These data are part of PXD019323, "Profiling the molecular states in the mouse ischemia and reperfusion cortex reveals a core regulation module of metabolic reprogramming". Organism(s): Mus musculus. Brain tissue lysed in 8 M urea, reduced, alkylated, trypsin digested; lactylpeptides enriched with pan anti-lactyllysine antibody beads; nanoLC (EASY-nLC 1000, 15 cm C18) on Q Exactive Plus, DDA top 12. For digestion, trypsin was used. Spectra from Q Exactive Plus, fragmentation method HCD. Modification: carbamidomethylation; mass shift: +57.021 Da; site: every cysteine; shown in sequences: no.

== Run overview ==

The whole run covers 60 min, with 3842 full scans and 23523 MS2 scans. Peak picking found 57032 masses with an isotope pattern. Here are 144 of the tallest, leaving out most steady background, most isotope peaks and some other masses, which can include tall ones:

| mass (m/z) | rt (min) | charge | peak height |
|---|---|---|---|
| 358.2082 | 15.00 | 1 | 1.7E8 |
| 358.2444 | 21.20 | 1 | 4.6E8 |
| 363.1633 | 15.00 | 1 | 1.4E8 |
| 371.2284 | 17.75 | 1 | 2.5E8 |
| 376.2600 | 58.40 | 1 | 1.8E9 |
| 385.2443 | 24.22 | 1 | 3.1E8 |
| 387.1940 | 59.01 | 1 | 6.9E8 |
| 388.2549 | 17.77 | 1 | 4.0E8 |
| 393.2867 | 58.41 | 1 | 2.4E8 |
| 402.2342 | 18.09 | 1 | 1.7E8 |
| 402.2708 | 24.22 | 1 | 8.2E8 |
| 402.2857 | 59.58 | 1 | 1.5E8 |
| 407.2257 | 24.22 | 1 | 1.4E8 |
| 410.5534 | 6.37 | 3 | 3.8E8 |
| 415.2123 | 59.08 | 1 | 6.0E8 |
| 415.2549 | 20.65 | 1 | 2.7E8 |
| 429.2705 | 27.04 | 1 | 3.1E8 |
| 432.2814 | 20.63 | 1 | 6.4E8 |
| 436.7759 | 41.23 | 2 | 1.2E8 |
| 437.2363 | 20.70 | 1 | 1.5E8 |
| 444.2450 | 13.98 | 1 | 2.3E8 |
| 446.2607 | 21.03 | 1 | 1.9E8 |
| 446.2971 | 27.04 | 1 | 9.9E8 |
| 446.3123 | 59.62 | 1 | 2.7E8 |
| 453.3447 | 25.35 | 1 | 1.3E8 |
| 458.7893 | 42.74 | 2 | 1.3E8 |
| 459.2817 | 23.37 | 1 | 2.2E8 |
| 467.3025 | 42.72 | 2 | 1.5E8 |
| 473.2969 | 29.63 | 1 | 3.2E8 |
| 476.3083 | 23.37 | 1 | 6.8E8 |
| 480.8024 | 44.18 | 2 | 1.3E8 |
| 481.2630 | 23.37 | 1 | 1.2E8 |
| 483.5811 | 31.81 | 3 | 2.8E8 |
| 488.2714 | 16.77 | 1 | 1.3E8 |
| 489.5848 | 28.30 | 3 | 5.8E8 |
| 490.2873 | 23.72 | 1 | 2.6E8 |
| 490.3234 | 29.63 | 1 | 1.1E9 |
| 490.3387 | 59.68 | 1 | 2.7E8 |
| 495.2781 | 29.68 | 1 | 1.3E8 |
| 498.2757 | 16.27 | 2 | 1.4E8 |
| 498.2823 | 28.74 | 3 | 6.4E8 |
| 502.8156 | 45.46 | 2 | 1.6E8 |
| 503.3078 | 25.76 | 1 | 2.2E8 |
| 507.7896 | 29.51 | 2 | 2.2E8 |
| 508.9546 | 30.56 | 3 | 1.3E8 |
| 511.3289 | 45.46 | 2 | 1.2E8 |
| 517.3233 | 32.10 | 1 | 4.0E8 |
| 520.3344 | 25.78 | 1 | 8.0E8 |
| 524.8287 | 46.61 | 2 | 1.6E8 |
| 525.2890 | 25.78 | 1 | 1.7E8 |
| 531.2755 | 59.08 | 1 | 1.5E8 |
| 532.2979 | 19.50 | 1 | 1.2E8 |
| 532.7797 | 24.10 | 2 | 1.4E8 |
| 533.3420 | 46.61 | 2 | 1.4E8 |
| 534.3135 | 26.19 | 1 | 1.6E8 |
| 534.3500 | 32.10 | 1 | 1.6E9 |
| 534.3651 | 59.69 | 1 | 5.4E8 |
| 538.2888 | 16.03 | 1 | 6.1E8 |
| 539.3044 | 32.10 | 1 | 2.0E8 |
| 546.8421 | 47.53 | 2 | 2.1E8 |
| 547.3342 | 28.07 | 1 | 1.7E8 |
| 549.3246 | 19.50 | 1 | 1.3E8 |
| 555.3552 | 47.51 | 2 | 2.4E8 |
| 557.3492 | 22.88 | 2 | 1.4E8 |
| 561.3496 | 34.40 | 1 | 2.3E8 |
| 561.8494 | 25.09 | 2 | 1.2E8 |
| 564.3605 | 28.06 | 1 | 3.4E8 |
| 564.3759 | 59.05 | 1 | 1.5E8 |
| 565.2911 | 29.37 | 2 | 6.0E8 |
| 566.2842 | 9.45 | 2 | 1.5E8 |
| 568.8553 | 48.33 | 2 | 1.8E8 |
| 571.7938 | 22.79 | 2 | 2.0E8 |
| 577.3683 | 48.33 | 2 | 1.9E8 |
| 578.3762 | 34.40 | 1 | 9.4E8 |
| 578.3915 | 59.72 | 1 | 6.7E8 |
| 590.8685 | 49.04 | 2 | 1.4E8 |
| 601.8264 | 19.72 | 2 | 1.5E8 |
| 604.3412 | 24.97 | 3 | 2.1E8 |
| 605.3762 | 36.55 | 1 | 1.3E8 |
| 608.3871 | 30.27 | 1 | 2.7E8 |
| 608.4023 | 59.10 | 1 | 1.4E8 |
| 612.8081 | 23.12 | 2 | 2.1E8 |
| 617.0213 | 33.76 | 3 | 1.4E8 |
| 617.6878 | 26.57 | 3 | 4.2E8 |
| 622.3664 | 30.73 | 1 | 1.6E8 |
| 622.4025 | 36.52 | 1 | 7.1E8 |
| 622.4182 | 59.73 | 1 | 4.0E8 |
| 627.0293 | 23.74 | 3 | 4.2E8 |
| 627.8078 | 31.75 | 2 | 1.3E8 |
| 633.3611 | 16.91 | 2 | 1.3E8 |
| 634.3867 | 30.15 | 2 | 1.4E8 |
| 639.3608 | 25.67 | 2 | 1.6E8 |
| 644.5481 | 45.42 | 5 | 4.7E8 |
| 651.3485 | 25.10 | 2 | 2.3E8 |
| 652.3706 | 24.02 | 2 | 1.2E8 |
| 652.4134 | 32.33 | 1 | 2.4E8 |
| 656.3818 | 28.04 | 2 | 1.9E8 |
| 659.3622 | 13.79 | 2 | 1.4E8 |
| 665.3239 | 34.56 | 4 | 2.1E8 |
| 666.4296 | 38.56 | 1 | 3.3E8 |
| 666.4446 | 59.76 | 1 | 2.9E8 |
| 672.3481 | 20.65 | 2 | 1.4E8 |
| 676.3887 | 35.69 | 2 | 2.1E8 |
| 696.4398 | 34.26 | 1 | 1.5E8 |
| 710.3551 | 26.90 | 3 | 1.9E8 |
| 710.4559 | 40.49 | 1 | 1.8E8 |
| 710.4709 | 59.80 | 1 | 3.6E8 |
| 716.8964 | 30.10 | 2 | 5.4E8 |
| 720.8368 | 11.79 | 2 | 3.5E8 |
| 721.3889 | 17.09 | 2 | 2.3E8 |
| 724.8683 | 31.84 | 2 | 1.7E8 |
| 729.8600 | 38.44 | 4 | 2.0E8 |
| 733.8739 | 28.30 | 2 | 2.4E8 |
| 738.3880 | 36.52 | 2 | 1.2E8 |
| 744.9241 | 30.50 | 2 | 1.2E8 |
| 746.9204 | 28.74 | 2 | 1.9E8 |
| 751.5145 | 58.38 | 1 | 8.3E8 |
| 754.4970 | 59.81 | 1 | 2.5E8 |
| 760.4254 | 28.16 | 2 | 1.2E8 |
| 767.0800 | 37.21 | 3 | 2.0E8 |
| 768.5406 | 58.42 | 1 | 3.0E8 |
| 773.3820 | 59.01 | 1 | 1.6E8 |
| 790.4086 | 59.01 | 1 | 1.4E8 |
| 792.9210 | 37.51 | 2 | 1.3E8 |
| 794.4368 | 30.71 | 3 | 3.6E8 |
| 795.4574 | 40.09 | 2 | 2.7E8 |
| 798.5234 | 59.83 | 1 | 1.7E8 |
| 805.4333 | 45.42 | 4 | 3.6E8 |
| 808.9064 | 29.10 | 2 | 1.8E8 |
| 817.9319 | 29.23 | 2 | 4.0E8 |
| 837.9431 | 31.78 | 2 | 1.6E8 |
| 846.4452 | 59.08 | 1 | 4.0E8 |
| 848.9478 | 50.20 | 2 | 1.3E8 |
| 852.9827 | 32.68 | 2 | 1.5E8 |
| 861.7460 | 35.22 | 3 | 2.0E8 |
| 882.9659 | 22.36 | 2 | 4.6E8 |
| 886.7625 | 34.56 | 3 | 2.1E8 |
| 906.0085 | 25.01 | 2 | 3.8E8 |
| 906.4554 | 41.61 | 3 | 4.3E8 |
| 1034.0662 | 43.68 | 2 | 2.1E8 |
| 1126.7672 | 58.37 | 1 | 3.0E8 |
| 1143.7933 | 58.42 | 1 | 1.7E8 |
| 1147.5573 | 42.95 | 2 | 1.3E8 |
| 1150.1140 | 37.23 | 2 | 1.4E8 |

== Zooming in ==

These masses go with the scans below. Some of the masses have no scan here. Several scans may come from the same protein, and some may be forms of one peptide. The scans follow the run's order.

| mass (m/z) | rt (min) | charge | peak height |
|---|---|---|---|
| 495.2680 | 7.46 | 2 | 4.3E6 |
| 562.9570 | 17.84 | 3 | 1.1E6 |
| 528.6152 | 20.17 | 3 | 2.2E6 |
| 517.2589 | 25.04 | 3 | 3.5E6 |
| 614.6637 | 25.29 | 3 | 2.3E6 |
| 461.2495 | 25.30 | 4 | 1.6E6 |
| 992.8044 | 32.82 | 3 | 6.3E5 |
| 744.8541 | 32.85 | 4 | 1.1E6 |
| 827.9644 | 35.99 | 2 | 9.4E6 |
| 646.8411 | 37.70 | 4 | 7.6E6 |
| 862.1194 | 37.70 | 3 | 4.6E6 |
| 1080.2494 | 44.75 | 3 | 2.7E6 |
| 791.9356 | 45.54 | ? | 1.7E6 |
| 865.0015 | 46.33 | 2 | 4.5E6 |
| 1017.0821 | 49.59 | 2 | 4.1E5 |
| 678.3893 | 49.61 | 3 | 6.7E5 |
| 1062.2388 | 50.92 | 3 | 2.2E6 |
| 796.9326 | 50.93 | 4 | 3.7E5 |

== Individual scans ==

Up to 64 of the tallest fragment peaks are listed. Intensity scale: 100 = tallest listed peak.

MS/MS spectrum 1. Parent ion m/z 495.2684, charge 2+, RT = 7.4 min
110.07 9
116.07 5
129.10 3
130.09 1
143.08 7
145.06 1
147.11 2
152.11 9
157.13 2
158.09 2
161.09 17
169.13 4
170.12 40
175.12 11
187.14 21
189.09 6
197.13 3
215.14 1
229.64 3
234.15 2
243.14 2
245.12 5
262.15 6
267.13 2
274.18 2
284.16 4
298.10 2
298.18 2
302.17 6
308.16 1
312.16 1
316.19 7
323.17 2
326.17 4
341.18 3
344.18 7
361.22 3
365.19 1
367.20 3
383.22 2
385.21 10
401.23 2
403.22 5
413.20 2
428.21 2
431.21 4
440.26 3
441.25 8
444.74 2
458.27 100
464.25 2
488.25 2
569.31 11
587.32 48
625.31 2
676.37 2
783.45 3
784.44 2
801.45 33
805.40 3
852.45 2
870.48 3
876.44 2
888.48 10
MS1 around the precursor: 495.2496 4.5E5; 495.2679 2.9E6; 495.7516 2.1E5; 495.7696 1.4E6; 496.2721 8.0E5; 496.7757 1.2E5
First choice: TSK(hib)EPVSR
Confidence: high, 90%
Protein: AP-2 complex subunit alpha-1 (Ap2a1, P17426)
Peak assignments:
458.27  y4
587.32  y5
801.45  y6
161.09  a2
175.12  y1
569.31  y5-H2O
888.48  y7
385.21  b3-H2O
441.25  y4-NH3
344.18  K(hib)E internal
316.19  K(hib)E-CO internal
189.09  b2
262.15  y2
302.17  SK(hib) internal
403.22  b3
245.12  y2-NH3
169.13  PV-CO internal
431.21  SK(hib)E internal
326.17  EPV internal
284.16  PVS internal
440.26  y4-H2O
197.13  PV internal
783.45  y6-H2O
870.48  y7-H2O
229.64  y4++
361.22  y3
401.23  y6++
444.74  y7++
274.18  SK(hib)-CO internal
413.20  EPVS internal
158.09  y1-NH3
308.16  EPV-H2O internal

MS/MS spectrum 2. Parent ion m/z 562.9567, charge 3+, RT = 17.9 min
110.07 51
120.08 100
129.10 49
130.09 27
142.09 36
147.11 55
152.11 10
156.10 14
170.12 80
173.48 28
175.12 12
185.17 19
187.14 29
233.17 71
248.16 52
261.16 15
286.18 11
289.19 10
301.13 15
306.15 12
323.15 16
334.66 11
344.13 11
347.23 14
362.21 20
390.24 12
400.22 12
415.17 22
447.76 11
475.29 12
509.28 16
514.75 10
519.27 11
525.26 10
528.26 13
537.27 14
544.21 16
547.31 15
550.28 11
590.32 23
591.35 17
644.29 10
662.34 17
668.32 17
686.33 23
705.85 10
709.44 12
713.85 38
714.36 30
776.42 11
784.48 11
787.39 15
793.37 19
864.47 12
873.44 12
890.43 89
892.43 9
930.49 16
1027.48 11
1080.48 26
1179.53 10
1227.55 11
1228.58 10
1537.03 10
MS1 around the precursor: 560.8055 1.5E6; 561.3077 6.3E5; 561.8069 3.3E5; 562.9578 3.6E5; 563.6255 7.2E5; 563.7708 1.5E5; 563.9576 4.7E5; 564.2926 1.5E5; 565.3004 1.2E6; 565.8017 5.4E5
First choice: IFK(hib)ANHPMDAEVTK
Confidence: high, 90%
Protein: AP-2 complex subunit alpha-1 (Ap2a1, P17426)
Peak assignments:
120.08  immonium F
890.43  y8
233.17  a2
147.11  y1
248.16  y2
110.07  immonium H
129.10  y1-H2O
713.85  y12++
130.09  y1-NH3
362.21  FK(hib) internal
793.37  y7
662.34  y6
544.21  PMDAE internal
323.15  ANH internal
787.39  y13++
547.31  y5
261.16  b2
347.23  y3
475.29  b3
1027.48  y9
344.13  PMD internal
286.18  K(hib)A internal

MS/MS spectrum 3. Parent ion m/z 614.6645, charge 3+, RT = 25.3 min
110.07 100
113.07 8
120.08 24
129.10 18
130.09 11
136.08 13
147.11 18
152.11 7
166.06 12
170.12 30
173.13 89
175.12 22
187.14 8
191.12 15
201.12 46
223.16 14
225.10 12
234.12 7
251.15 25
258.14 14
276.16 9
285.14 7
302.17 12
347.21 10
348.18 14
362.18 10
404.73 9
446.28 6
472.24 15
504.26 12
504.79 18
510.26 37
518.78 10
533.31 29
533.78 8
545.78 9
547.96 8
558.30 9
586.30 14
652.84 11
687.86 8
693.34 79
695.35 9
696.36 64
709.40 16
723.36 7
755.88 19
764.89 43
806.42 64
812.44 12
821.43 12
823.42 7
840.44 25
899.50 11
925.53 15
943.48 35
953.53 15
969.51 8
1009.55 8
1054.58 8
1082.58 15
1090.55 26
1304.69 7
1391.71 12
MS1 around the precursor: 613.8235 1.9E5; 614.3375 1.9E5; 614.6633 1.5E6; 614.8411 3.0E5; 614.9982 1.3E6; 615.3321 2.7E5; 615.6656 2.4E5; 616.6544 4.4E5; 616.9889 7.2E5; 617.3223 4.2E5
First choice: SLLHSK(hib)FHLCSVATR
Confidence: high, 90%
Protein: AP-2 complex subunit alpha-1 (Ap2a1, P17426)
Peak assignments:
110.07  immonium H
173.13  a2
693.34  y6
806.42  y7
696.36  y11++
201.12  b2
764.89  y12++
510.26  y12+++
943.48  y8
533.31  y5
1090.55  y9
251.15  LH internal
120.08  immonium F
175.12  y1
755.88  y12-H2O++
472.24  y8++
223.16  LH-CO internal
586.30  HSK(hib)F internal
258.14  SVA internal
821.43  y13++
225.10  HS internal
302.17  SK(hib) internal
1391.71  y11
899.50  b7
652.84  y10++
518.78  b8++
347.21  y3
545.78  y9++
687.86  y11-NH3++
547.96  y13+++
285.14  FH internal
1304.69  y10
446.28  y4

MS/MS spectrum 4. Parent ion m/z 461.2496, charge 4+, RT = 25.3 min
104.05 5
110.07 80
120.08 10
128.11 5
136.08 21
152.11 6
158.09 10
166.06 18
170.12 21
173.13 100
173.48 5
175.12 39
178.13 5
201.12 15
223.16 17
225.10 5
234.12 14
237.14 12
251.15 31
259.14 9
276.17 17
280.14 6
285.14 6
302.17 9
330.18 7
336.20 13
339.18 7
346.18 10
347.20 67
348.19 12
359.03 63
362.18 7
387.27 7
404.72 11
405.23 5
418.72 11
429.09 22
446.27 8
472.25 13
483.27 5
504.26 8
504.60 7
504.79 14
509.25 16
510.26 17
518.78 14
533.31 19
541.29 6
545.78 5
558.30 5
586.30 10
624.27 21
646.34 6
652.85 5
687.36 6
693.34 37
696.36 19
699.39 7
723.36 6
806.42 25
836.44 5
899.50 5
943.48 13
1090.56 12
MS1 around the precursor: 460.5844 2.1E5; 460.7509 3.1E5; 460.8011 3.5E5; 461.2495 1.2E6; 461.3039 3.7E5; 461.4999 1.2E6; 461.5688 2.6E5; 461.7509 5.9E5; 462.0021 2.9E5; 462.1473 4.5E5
Same neutral mass as scan 3, at another charge and at about the same time. The peaks in common include that scan's y7, y8, y8++, y9, y9++, y10++, y11++ and y12+++.
First choice: SLLHSK(hib)FHLCSVATR
Confidence: high, 90%
Protein: AP-2 complex subunit alpha-1 (Ap2a1, P17426)
Peak assignments:
173.13  a2
110.07  immonium H
347.20  y3
175.12  y1
693.34  y6
251.15  LH internal
806.42  y7
533.31  y5
696.36  y11++
510.26  y12+++
223.16  LH-CO internal
276.17  y2
201.12  b2
518.78  b8++
943.48  y8
472.25  y8++
1090.56  y9
158.09  y1-NH3
120.08  immonium F
586.30  HSK(hib)F internal
259.14  y2-NH3
302.17  SK(hib) internal
446.27  y4
330.18  y3-NH3
646.34  b10-H2O++
285.14  FH internal
687.36  y11-H2O++
652.85  y10++
545.78  y9++
225.10  HS internal
899.50  b7

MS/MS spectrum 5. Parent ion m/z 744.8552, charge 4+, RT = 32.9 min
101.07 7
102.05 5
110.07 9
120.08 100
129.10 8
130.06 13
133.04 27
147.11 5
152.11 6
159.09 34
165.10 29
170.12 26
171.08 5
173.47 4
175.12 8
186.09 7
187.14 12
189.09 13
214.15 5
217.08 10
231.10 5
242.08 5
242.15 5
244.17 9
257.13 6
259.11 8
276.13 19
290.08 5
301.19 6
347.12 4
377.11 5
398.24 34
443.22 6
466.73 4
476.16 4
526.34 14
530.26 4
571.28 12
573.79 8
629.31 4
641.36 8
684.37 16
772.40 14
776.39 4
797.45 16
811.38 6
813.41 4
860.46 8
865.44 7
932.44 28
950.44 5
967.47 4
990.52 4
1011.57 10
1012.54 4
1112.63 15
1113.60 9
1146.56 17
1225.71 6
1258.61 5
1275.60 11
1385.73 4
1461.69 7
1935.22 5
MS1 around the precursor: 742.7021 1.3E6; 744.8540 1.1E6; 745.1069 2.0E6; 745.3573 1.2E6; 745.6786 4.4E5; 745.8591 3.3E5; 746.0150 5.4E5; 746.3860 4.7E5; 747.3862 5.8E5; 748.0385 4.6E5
First choice: FQQLVHQMTELCWEK(hib)CMDKPGPK
Confidence: high, 90%
Protein: Mitochondrial import inner membrane translocase subunit Tim8 A (Timm8a1, Q9WVA2)
Peak assignments:
120.08  immonium F
398.24  y4
159.09  immonium W
932.44  y8
133.04  immonium C(cam)
276.13  b2
1146.56  y9
772.40  y7
526.34  y5
1275.60  y10
110.07  immonium H
244.17  y2
641.36  y6
129.10  y1-H2O
573.79  y9++
259.11  b2-NH3
1461.69  y11
101.07  immonium Q
811.38  y12++
301.19  y3
257.13  QQ internal
147.11  y1
102.05  immonium E
231.10  TE internal
242.15  QL internal
214.15  QL-CO internal
466.73  y8++
476.16  CWE internal
530.26  WEK(hib) internal
629.31  y10-H2O++
347.12  CW internal

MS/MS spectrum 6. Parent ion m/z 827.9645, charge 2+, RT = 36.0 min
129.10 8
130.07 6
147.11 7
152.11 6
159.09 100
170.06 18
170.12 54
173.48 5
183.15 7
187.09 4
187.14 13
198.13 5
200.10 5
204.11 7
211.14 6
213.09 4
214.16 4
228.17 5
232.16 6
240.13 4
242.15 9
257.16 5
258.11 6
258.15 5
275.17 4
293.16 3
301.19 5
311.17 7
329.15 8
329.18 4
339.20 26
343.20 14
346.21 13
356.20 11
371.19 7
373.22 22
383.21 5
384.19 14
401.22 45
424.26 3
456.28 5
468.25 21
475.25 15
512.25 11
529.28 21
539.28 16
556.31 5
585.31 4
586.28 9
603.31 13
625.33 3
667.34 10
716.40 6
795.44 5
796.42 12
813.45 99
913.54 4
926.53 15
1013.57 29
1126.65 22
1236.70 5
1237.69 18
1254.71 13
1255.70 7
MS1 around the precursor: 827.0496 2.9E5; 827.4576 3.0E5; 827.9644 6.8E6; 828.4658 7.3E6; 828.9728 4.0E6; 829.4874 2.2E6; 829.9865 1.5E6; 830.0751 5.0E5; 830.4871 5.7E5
First choice: WK(hib)QLSLPLQEAQK
Confidence: high, 90%
Protein: AP-2 complex subunit alpha-1 (Ap2a1, P17426)
Peak assignments:
159.09  immonium W
813.45  y7
401.22  b2
1013.57  y9
339.20  PLQ internal
1126.65  y10
373.22  a2
468.25  PLQE internal
529.28  b3
1237.69  y11-NH3
539.28  PLQEA internal
926.53  y8
475.25  y4
384.19  b2-NH3
343.20  K(hib)Q internal
346.21  y3
603.31  y5
1254.71  y11
796.42  y7-NH3
512.25  b3-NH3
667.34  PLQEAQ internal
586.28  y5-NH3
242.15  QL internal
329.15  QEA internal
129.10  y1-H2O
147.11  y1
183.15  LP-CO internal
371.19  LQE internal
211.14  LP internal
716.40  y6
258.15  y2-NH3
257.16  y2-H2O
456.28  K(hib)QL internal
795.44  y7-H2O
383.21  b2-H2O
200.10  AQ internal
1236.70  y11-H2O
585.31  y5-H2O
329.18  y3-NH3
275.17  y2
214.16  QL-CO internal
625.33  b4-NH3

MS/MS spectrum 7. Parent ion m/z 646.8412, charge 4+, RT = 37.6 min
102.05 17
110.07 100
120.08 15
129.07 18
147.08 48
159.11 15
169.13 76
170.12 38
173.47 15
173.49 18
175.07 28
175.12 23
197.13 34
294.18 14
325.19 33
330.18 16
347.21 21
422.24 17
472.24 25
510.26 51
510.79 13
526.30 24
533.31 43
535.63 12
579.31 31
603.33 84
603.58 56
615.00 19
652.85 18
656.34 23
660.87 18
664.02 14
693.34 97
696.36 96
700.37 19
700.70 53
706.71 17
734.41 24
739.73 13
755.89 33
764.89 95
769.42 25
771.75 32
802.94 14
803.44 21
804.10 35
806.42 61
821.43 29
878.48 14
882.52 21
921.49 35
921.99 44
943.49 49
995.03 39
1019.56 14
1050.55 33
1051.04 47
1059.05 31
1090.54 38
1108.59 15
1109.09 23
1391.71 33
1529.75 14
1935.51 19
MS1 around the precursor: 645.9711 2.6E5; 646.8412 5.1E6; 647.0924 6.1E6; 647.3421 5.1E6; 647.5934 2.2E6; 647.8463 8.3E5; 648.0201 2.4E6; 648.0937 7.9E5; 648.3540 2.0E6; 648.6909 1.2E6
Against scan 3, the neutral mass is about 742.36 Da heavier. Recurring here: that scan's y7, y8++, y9, y10++, y11, y11++, y12++ and y12+++. Moved by the same mass: scan 3's b2 to 943.49 (b9 here).
First choice: SSPPVQFSLLHSK(hib)FHLCSVATR
Confidence: high, 90%
Protein: AP-2 complex subunit alpha-1 (Ap2a1, P17426)
Peak assignments:
110.07  immonium H
693.34  y6
696.36  y11++
764.89  y12++
603.33  y20++++
169.13  PV-CO internal
806.42  y7
603.58  y20++++ 13C
510.26  y12+++
943.49  b9
147.08  a2
921.99  y15++ 13C
533.31  y5
995.03  y16++
1090.54  y9
804.10  y20+++
921.49  y15++
197.13  PV internal
755.89  y12-H2O++
1050.55  y17-NH3++
325.19  PVQ internal
1391.71  y11
771.75  y19+++
1059.05  y17++
821.43  b14++
175.07  b2
472.24  y8++
175.12  y1
1109.09  y18++ 13C
347.21  y3
652.85  y10++
422.24  PPVQ internal
330.18  y3-NH3
120.08  immonium F
1108.59  y18++
294.18  PPV internal

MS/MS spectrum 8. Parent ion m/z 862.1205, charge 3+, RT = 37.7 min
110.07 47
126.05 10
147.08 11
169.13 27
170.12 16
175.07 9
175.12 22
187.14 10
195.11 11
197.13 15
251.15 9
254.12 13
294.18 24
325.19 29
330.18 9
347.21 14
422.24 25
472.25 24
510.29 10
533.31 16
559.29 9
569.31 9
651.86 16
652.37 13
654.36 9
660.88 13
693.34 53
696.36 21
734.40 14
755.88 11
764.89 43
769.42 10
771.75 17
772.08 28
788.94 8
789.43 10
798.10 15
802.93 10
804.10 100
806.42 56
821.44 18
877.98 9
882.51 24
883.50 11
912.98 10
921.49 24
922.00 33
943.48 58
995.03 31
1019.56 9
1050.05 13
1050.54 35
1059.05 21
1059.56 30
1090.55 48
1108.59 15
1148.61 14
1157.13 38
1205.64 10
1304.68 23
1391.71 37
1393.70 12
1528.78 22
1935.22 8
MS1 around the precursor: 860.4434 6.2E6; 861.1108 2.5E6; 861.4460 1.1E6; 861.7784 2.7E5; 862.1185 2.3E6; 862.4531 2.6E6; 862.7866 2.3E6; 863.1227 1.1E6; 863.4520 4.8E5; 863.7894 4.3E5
The same neutral mass as scan 7, in a different charge state and at about the same time. The peaks in common include that scan's y11++, y12++, y15++, y16++, y17++, y18++, y19+++ and y20+++.
First choice: SSPPVQFSLLHSK(hib)FHLCSVATR
Confidence: high, 90%
Protein: AP-2 complex subunit alpha-1 (Ap2a1, P17426)
Peak assignments:
804.10  y20+++
943.48  b9
806.42  y7
693.34  y6
1090.55  y9
110.07  immonium H
764.89  y12++
1157.13  y19++
1391.71  y11
1050.54  y17-NH3++
922.00  y15++ 13C
995.03  y16++
1059.56  y17++ 13C
325.19  PVQ internal
772.08  y19+++ 13C
169.13  PV-CO internal
422.24  PPVQ internal
472.25  y8++
921.49  y15++
294.18  PPV internal
1304.68  y10
175.12  y1
1528.78  y12
696.36  y11++
1059.05  y17++
821.44  b14++
771.75  y19+++
533.31  y5
197.13  PV internal
1108.59  y18++
1148.61  y19-NH3++
347.21  y3
1050.05  y17-H2O++
254.12  b3-H2O
147.08  a2
755.88  y12-H2O++
195.11  PP internal
912.98  y15-NH3++
1205.64  y20++
877.98  y14++
175.07  b2
251.15  LH internal
569.31  PPVQF internal
330.18  y3-NH3
559.29  PVQFS internal

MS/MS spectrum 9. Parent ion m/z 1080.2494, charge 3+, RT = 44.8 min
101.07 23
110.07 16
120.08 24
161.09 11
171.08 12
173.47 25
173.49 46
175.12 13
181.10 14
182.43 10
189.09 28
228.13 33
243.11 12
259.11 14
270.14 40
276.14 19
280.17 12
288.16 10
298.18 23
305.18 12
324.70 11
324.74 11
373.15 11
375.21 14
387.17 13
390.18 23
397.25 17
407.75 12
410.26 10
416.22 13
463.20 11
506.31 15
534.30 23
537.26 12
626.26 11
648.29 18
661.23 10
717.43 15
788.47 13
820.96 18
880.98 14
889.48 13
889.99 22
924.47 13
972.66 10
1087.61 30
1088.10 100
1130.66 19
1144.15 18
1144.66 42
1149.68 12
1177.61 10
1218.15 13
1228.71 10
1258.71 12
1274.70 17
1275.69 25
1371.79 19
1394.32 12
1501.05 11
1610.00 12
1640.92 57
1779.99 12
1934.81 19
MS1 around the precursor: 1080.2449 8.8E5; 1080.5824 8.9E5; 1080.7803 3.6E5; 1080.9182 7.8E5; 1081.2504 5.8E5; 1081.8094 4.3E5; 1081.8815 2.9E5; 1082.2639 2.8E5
First choice: TSVQFQNFLPTVVHPGDLQTQLAVQTK(hib)R
Confidence: low, 45%
Protein: AP-2 complex subunit alpha-1 (Ap2a1, P17426), if the peptide is right
Peak assignments:
1640.92  y14
270.14  b3-H2O
1087.61  y19++
189.09  b2
120.08  immonium F
101.07  immonium Q
534.30  PTVVH internal
390.18  FQN internal
298.18  PTV internal
1130.66  y9
1371.79  y11
820.96  y14++
1144.15  y20++
1274.70  y22++
397.25  PTVV internal
110.07  immonium H
506.31  y8-H2O++
717.43  y5
880.98  y15-NH3++
788.47  y6
889.48  y15++
175.12  y1
416.22  b4
171.08  b2-H2O
280.17  PTV-H2O internal
1258.71  y10
161.09  a2
288.16  b3

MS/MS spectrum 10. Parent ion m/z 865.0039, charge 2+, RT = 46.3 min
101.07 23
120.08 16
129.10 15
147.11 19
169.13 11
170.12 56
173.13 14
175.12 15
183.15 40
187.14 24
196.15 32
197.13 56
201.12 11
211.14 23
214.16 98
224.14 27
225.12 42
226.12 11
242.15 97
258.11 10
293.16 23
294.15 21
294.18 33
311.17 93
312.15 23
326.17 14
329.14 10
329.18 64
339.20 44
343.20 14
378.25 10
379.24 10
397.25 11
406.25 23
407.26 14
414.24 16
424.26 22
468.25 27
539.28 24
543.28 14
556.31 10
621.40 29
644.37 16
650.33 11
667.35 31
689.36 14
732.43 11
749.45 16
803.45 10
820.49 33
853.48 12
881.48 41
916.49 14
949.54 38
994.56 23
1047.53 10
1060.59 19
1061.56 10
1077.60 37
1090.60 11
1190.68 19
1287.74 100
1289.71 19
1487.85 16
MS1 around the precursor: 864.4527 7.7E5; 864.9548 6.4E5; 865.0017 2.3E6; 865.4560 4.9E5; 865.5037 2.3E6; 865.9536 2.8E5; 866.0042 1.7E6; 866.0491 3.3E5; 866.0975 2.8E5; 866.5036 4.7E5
First choice: QLSLPLQEAQK(hib)IFK
Confidence: high, 90%
Protein: AP-2 complex subunit alpha-1 (Ap2a1, P17426)
Peak assignments:
1287.74  y10
214.16  a2
242.15  b2
311.17  b3-H2O
329.18  b3
339.20  PLQ internal
225.12  b2-NH3
183.15  LP-CO internal
949.54  y7
1077.60  y8
294.18  y2
820.49  y6
667.35  PLQEAQ internal
621.40  y4
468.25  PLQE internal
224.14  b2-H2O
539.28  PLQEA internal
211.14  LP internal
312.15  b3-NH3
101.07  a1
424.26  b4-H2O
1190.68  y9
147.11  y1
414.24  AQK(hib) internal
120.08  immonium F
1487.85  y12
749.45  y5
644.37  y10++
129.10  y1-H2O
173.13  LS-CO internal
343.20  QK(hib) internal
543.28  EAQK(hib) internal
407.26  y3
201.12  LS internal
732.43  y5-NH3
1090.60  b10-H2O
329.14  QEA internal
258.11  QE internal

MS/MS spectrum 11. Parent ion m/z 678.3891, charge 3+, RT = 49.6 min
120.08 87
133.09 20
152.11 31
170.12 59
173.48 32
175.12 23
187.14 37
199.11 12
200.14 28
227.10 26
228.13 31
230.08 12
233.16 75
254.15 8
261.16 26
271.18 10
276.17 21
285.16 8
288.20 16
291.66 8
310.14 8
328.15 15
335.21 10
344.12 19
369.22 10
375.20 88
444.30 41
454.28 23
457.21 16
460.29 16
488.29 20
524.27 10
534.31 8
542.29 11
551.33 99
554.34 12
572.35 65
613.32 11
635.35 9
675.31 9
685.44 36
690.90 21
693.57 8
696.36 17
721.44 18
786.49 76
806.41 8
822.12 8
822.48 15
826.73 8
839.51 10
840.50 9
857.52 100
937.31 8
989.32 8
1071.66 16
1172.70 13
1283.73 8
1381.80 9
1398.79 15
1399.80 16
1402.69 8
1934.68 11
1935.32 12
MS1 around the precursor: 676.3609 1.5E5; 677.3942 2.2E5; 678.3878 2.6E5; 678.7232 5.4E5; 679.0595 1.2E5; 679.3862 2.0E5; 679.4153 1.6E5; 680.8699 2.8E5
First choice: FINLFPETK(hib)ATIQGVLR
Confidence: high, 90%
Protein: AP-2 complex subunit alpha-1 (Ap2a1, P17426)
Peak assignments:
857.52  y8
375.20  b3
120.08  immonium F
786.49  y7
233.16  a2
572.35  y5
444.30  y4
685.44  y6
228.13  IN internal
200.14  IN-CO internal
227.10  PE internal
261.16  b2
175.12  y1
690.90  y12-H2O++
488.29  b4
288.20  y2
1071.66  y9
460.29  a4
1399.80  y12 13C
328.15  PET internal
1398.79  y12
1172.70  y10
199.11  PE-CO internal
613.32  PETK(hib)A internal
839.51  y8-H2O
271.18  y2-NH3
840.50  y8-NH3
635.35  b5
285.16  QGV internal
310.14  PET-H2O internal
1283.73  y11-H2O

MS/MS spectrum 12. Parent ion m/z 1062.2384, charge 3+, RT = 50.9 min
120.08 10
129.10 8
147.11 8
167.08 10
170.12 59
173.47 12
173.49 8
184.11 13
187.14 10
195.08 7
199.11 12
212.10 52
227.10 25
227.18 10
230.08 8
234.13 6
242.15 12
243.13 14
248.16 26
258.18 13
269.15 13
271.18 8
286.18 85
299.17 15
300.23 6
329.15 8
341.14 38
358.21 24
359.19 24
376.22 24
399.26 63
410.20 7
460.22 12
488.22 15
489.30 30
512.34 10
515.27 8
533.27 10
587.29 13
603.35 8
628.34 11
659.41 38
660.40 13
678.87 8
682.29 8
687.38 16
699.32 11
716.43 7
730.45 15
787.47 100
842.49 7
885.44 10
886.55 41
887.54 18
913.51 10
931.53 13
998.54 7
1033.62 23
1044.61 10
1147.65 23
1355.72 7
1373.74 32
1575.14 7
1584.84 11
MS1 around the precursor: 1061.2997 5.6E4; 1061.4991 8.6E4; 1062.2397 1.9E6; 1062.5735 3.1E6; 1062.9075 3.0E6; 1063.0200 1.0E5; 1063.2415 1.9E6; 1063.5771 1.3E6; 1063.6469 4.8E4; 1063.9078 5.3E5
First choice: AK(hib)LLGFGSALLDNVDPNPENFVGAGIIQTK
Confidence: high, 90%
Protein: AP-2 complex subunit alpha-1 (Ap2a1, P17426)
Peak assignments:
787.47  y8
286.18  b2
399.26  b3
212.10  PN internal
886.55  y9
659.41  y6
341.14  NPE internal
1373.74  y13
489.30  y4
248.16  y2
227.10  PE internal
376.22  y3
358.21  y3-H2O
359.19  y3-NH3
1033.62  y10
1147.65  y11
687.38  y13++
730.45  y7
488.22  PENF internal
299.17  GAGI internal
269.15  b2-NH3
587.29  PENFV internal
258.18  a2
184.11  PN-CO internal
931.53  b9
199.11  PE-CO internal
242.15  IQ internal
1584.84  y15
1044.61  b10
512.34  b4
120.08  immonium F
227.18  LL internal
913.51  b9-H2O
230.08  DN internal
329.15  DNV internal
147.11  y1
129.10  y1-H2O
842.49  b8-H2O
716.43  b6
1355.72  y13-H2O

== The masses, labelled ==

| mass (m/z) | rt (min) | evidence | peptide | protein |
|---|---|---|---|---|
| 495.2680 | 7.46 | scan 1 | TSK(hib)EPVSR | Ap2a1 |
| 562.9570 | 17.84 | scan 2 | IFK(hib)ANHPMDAEVTK | Ap2a1 |
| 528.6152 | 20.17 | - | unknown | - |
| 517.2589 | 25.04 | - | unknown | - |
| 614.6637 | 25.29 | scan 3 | SLLHSK(hib)FHLCSVATR | Ap2a1 |
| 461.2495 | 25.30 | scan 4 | SLLHSK(hib)FHLCSVATR | Ap2a1 |
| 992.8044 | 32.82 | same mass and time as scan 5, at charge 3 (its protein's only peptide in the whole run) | FQQLVHQMTELCWEK(hib)CMDKPGPK | Timm8a1 (rests on one peptide) |
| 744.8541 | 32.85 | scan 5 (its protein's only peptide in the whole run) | FQQLVHQMTELCWEK(hib)CMDKPGPK | Timm8a1 (rests on one peptide) |
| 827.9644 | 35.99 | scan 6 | WK(hib)QLSLPLQEAQK | Ap2a1 |
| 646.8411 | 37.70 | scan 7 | SSPPVQFSLLHSK(hib)FHLCSVATR | Ap2a1 |
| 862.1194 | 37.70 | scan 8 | SSPPVQFSLLHSK(hib)FHLCSVATR | Ap2a1 |
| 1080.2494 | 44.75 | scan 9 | TSVQFQNFLPTVVHPGDLQTQLAVQTK(hib)R (only a guess) | Ap2a1, if the peptide is right |
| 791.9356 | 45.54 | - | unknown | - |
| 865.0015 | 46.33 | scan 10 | QLSLPLQEAQK(hib)IFK | Ap2a1 |
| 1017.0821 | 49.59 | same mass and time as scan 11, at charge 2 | FINLFPETK(hib)ATIQGVLR | Ap2a1 |
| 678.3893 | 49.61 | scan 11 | FINLFPETK(hib)ATIQGVLR | Ap2a1 |
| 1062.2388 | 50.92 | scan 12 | AK(hib)LLGFGSALLDNVDPNPENFVGAGIIQTK | Ap2a1 |
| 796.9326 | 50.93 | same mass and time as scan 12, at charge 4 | AK(hib)LLGFGSALLDNVDPNPENFVGAGIIQTK | Ap2a1 |

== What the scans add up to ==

- Scans 1, 2, 3, 4, 6, 7, 8, 10, 11 and 12: 8 peptides of AP-2 complex subunit alpha-1 (Ap2a1, P17426). These scans cover residues 517-538, 548-564, 879-935 and 960-967 of its 977 residues. Scan 9 may belong here too.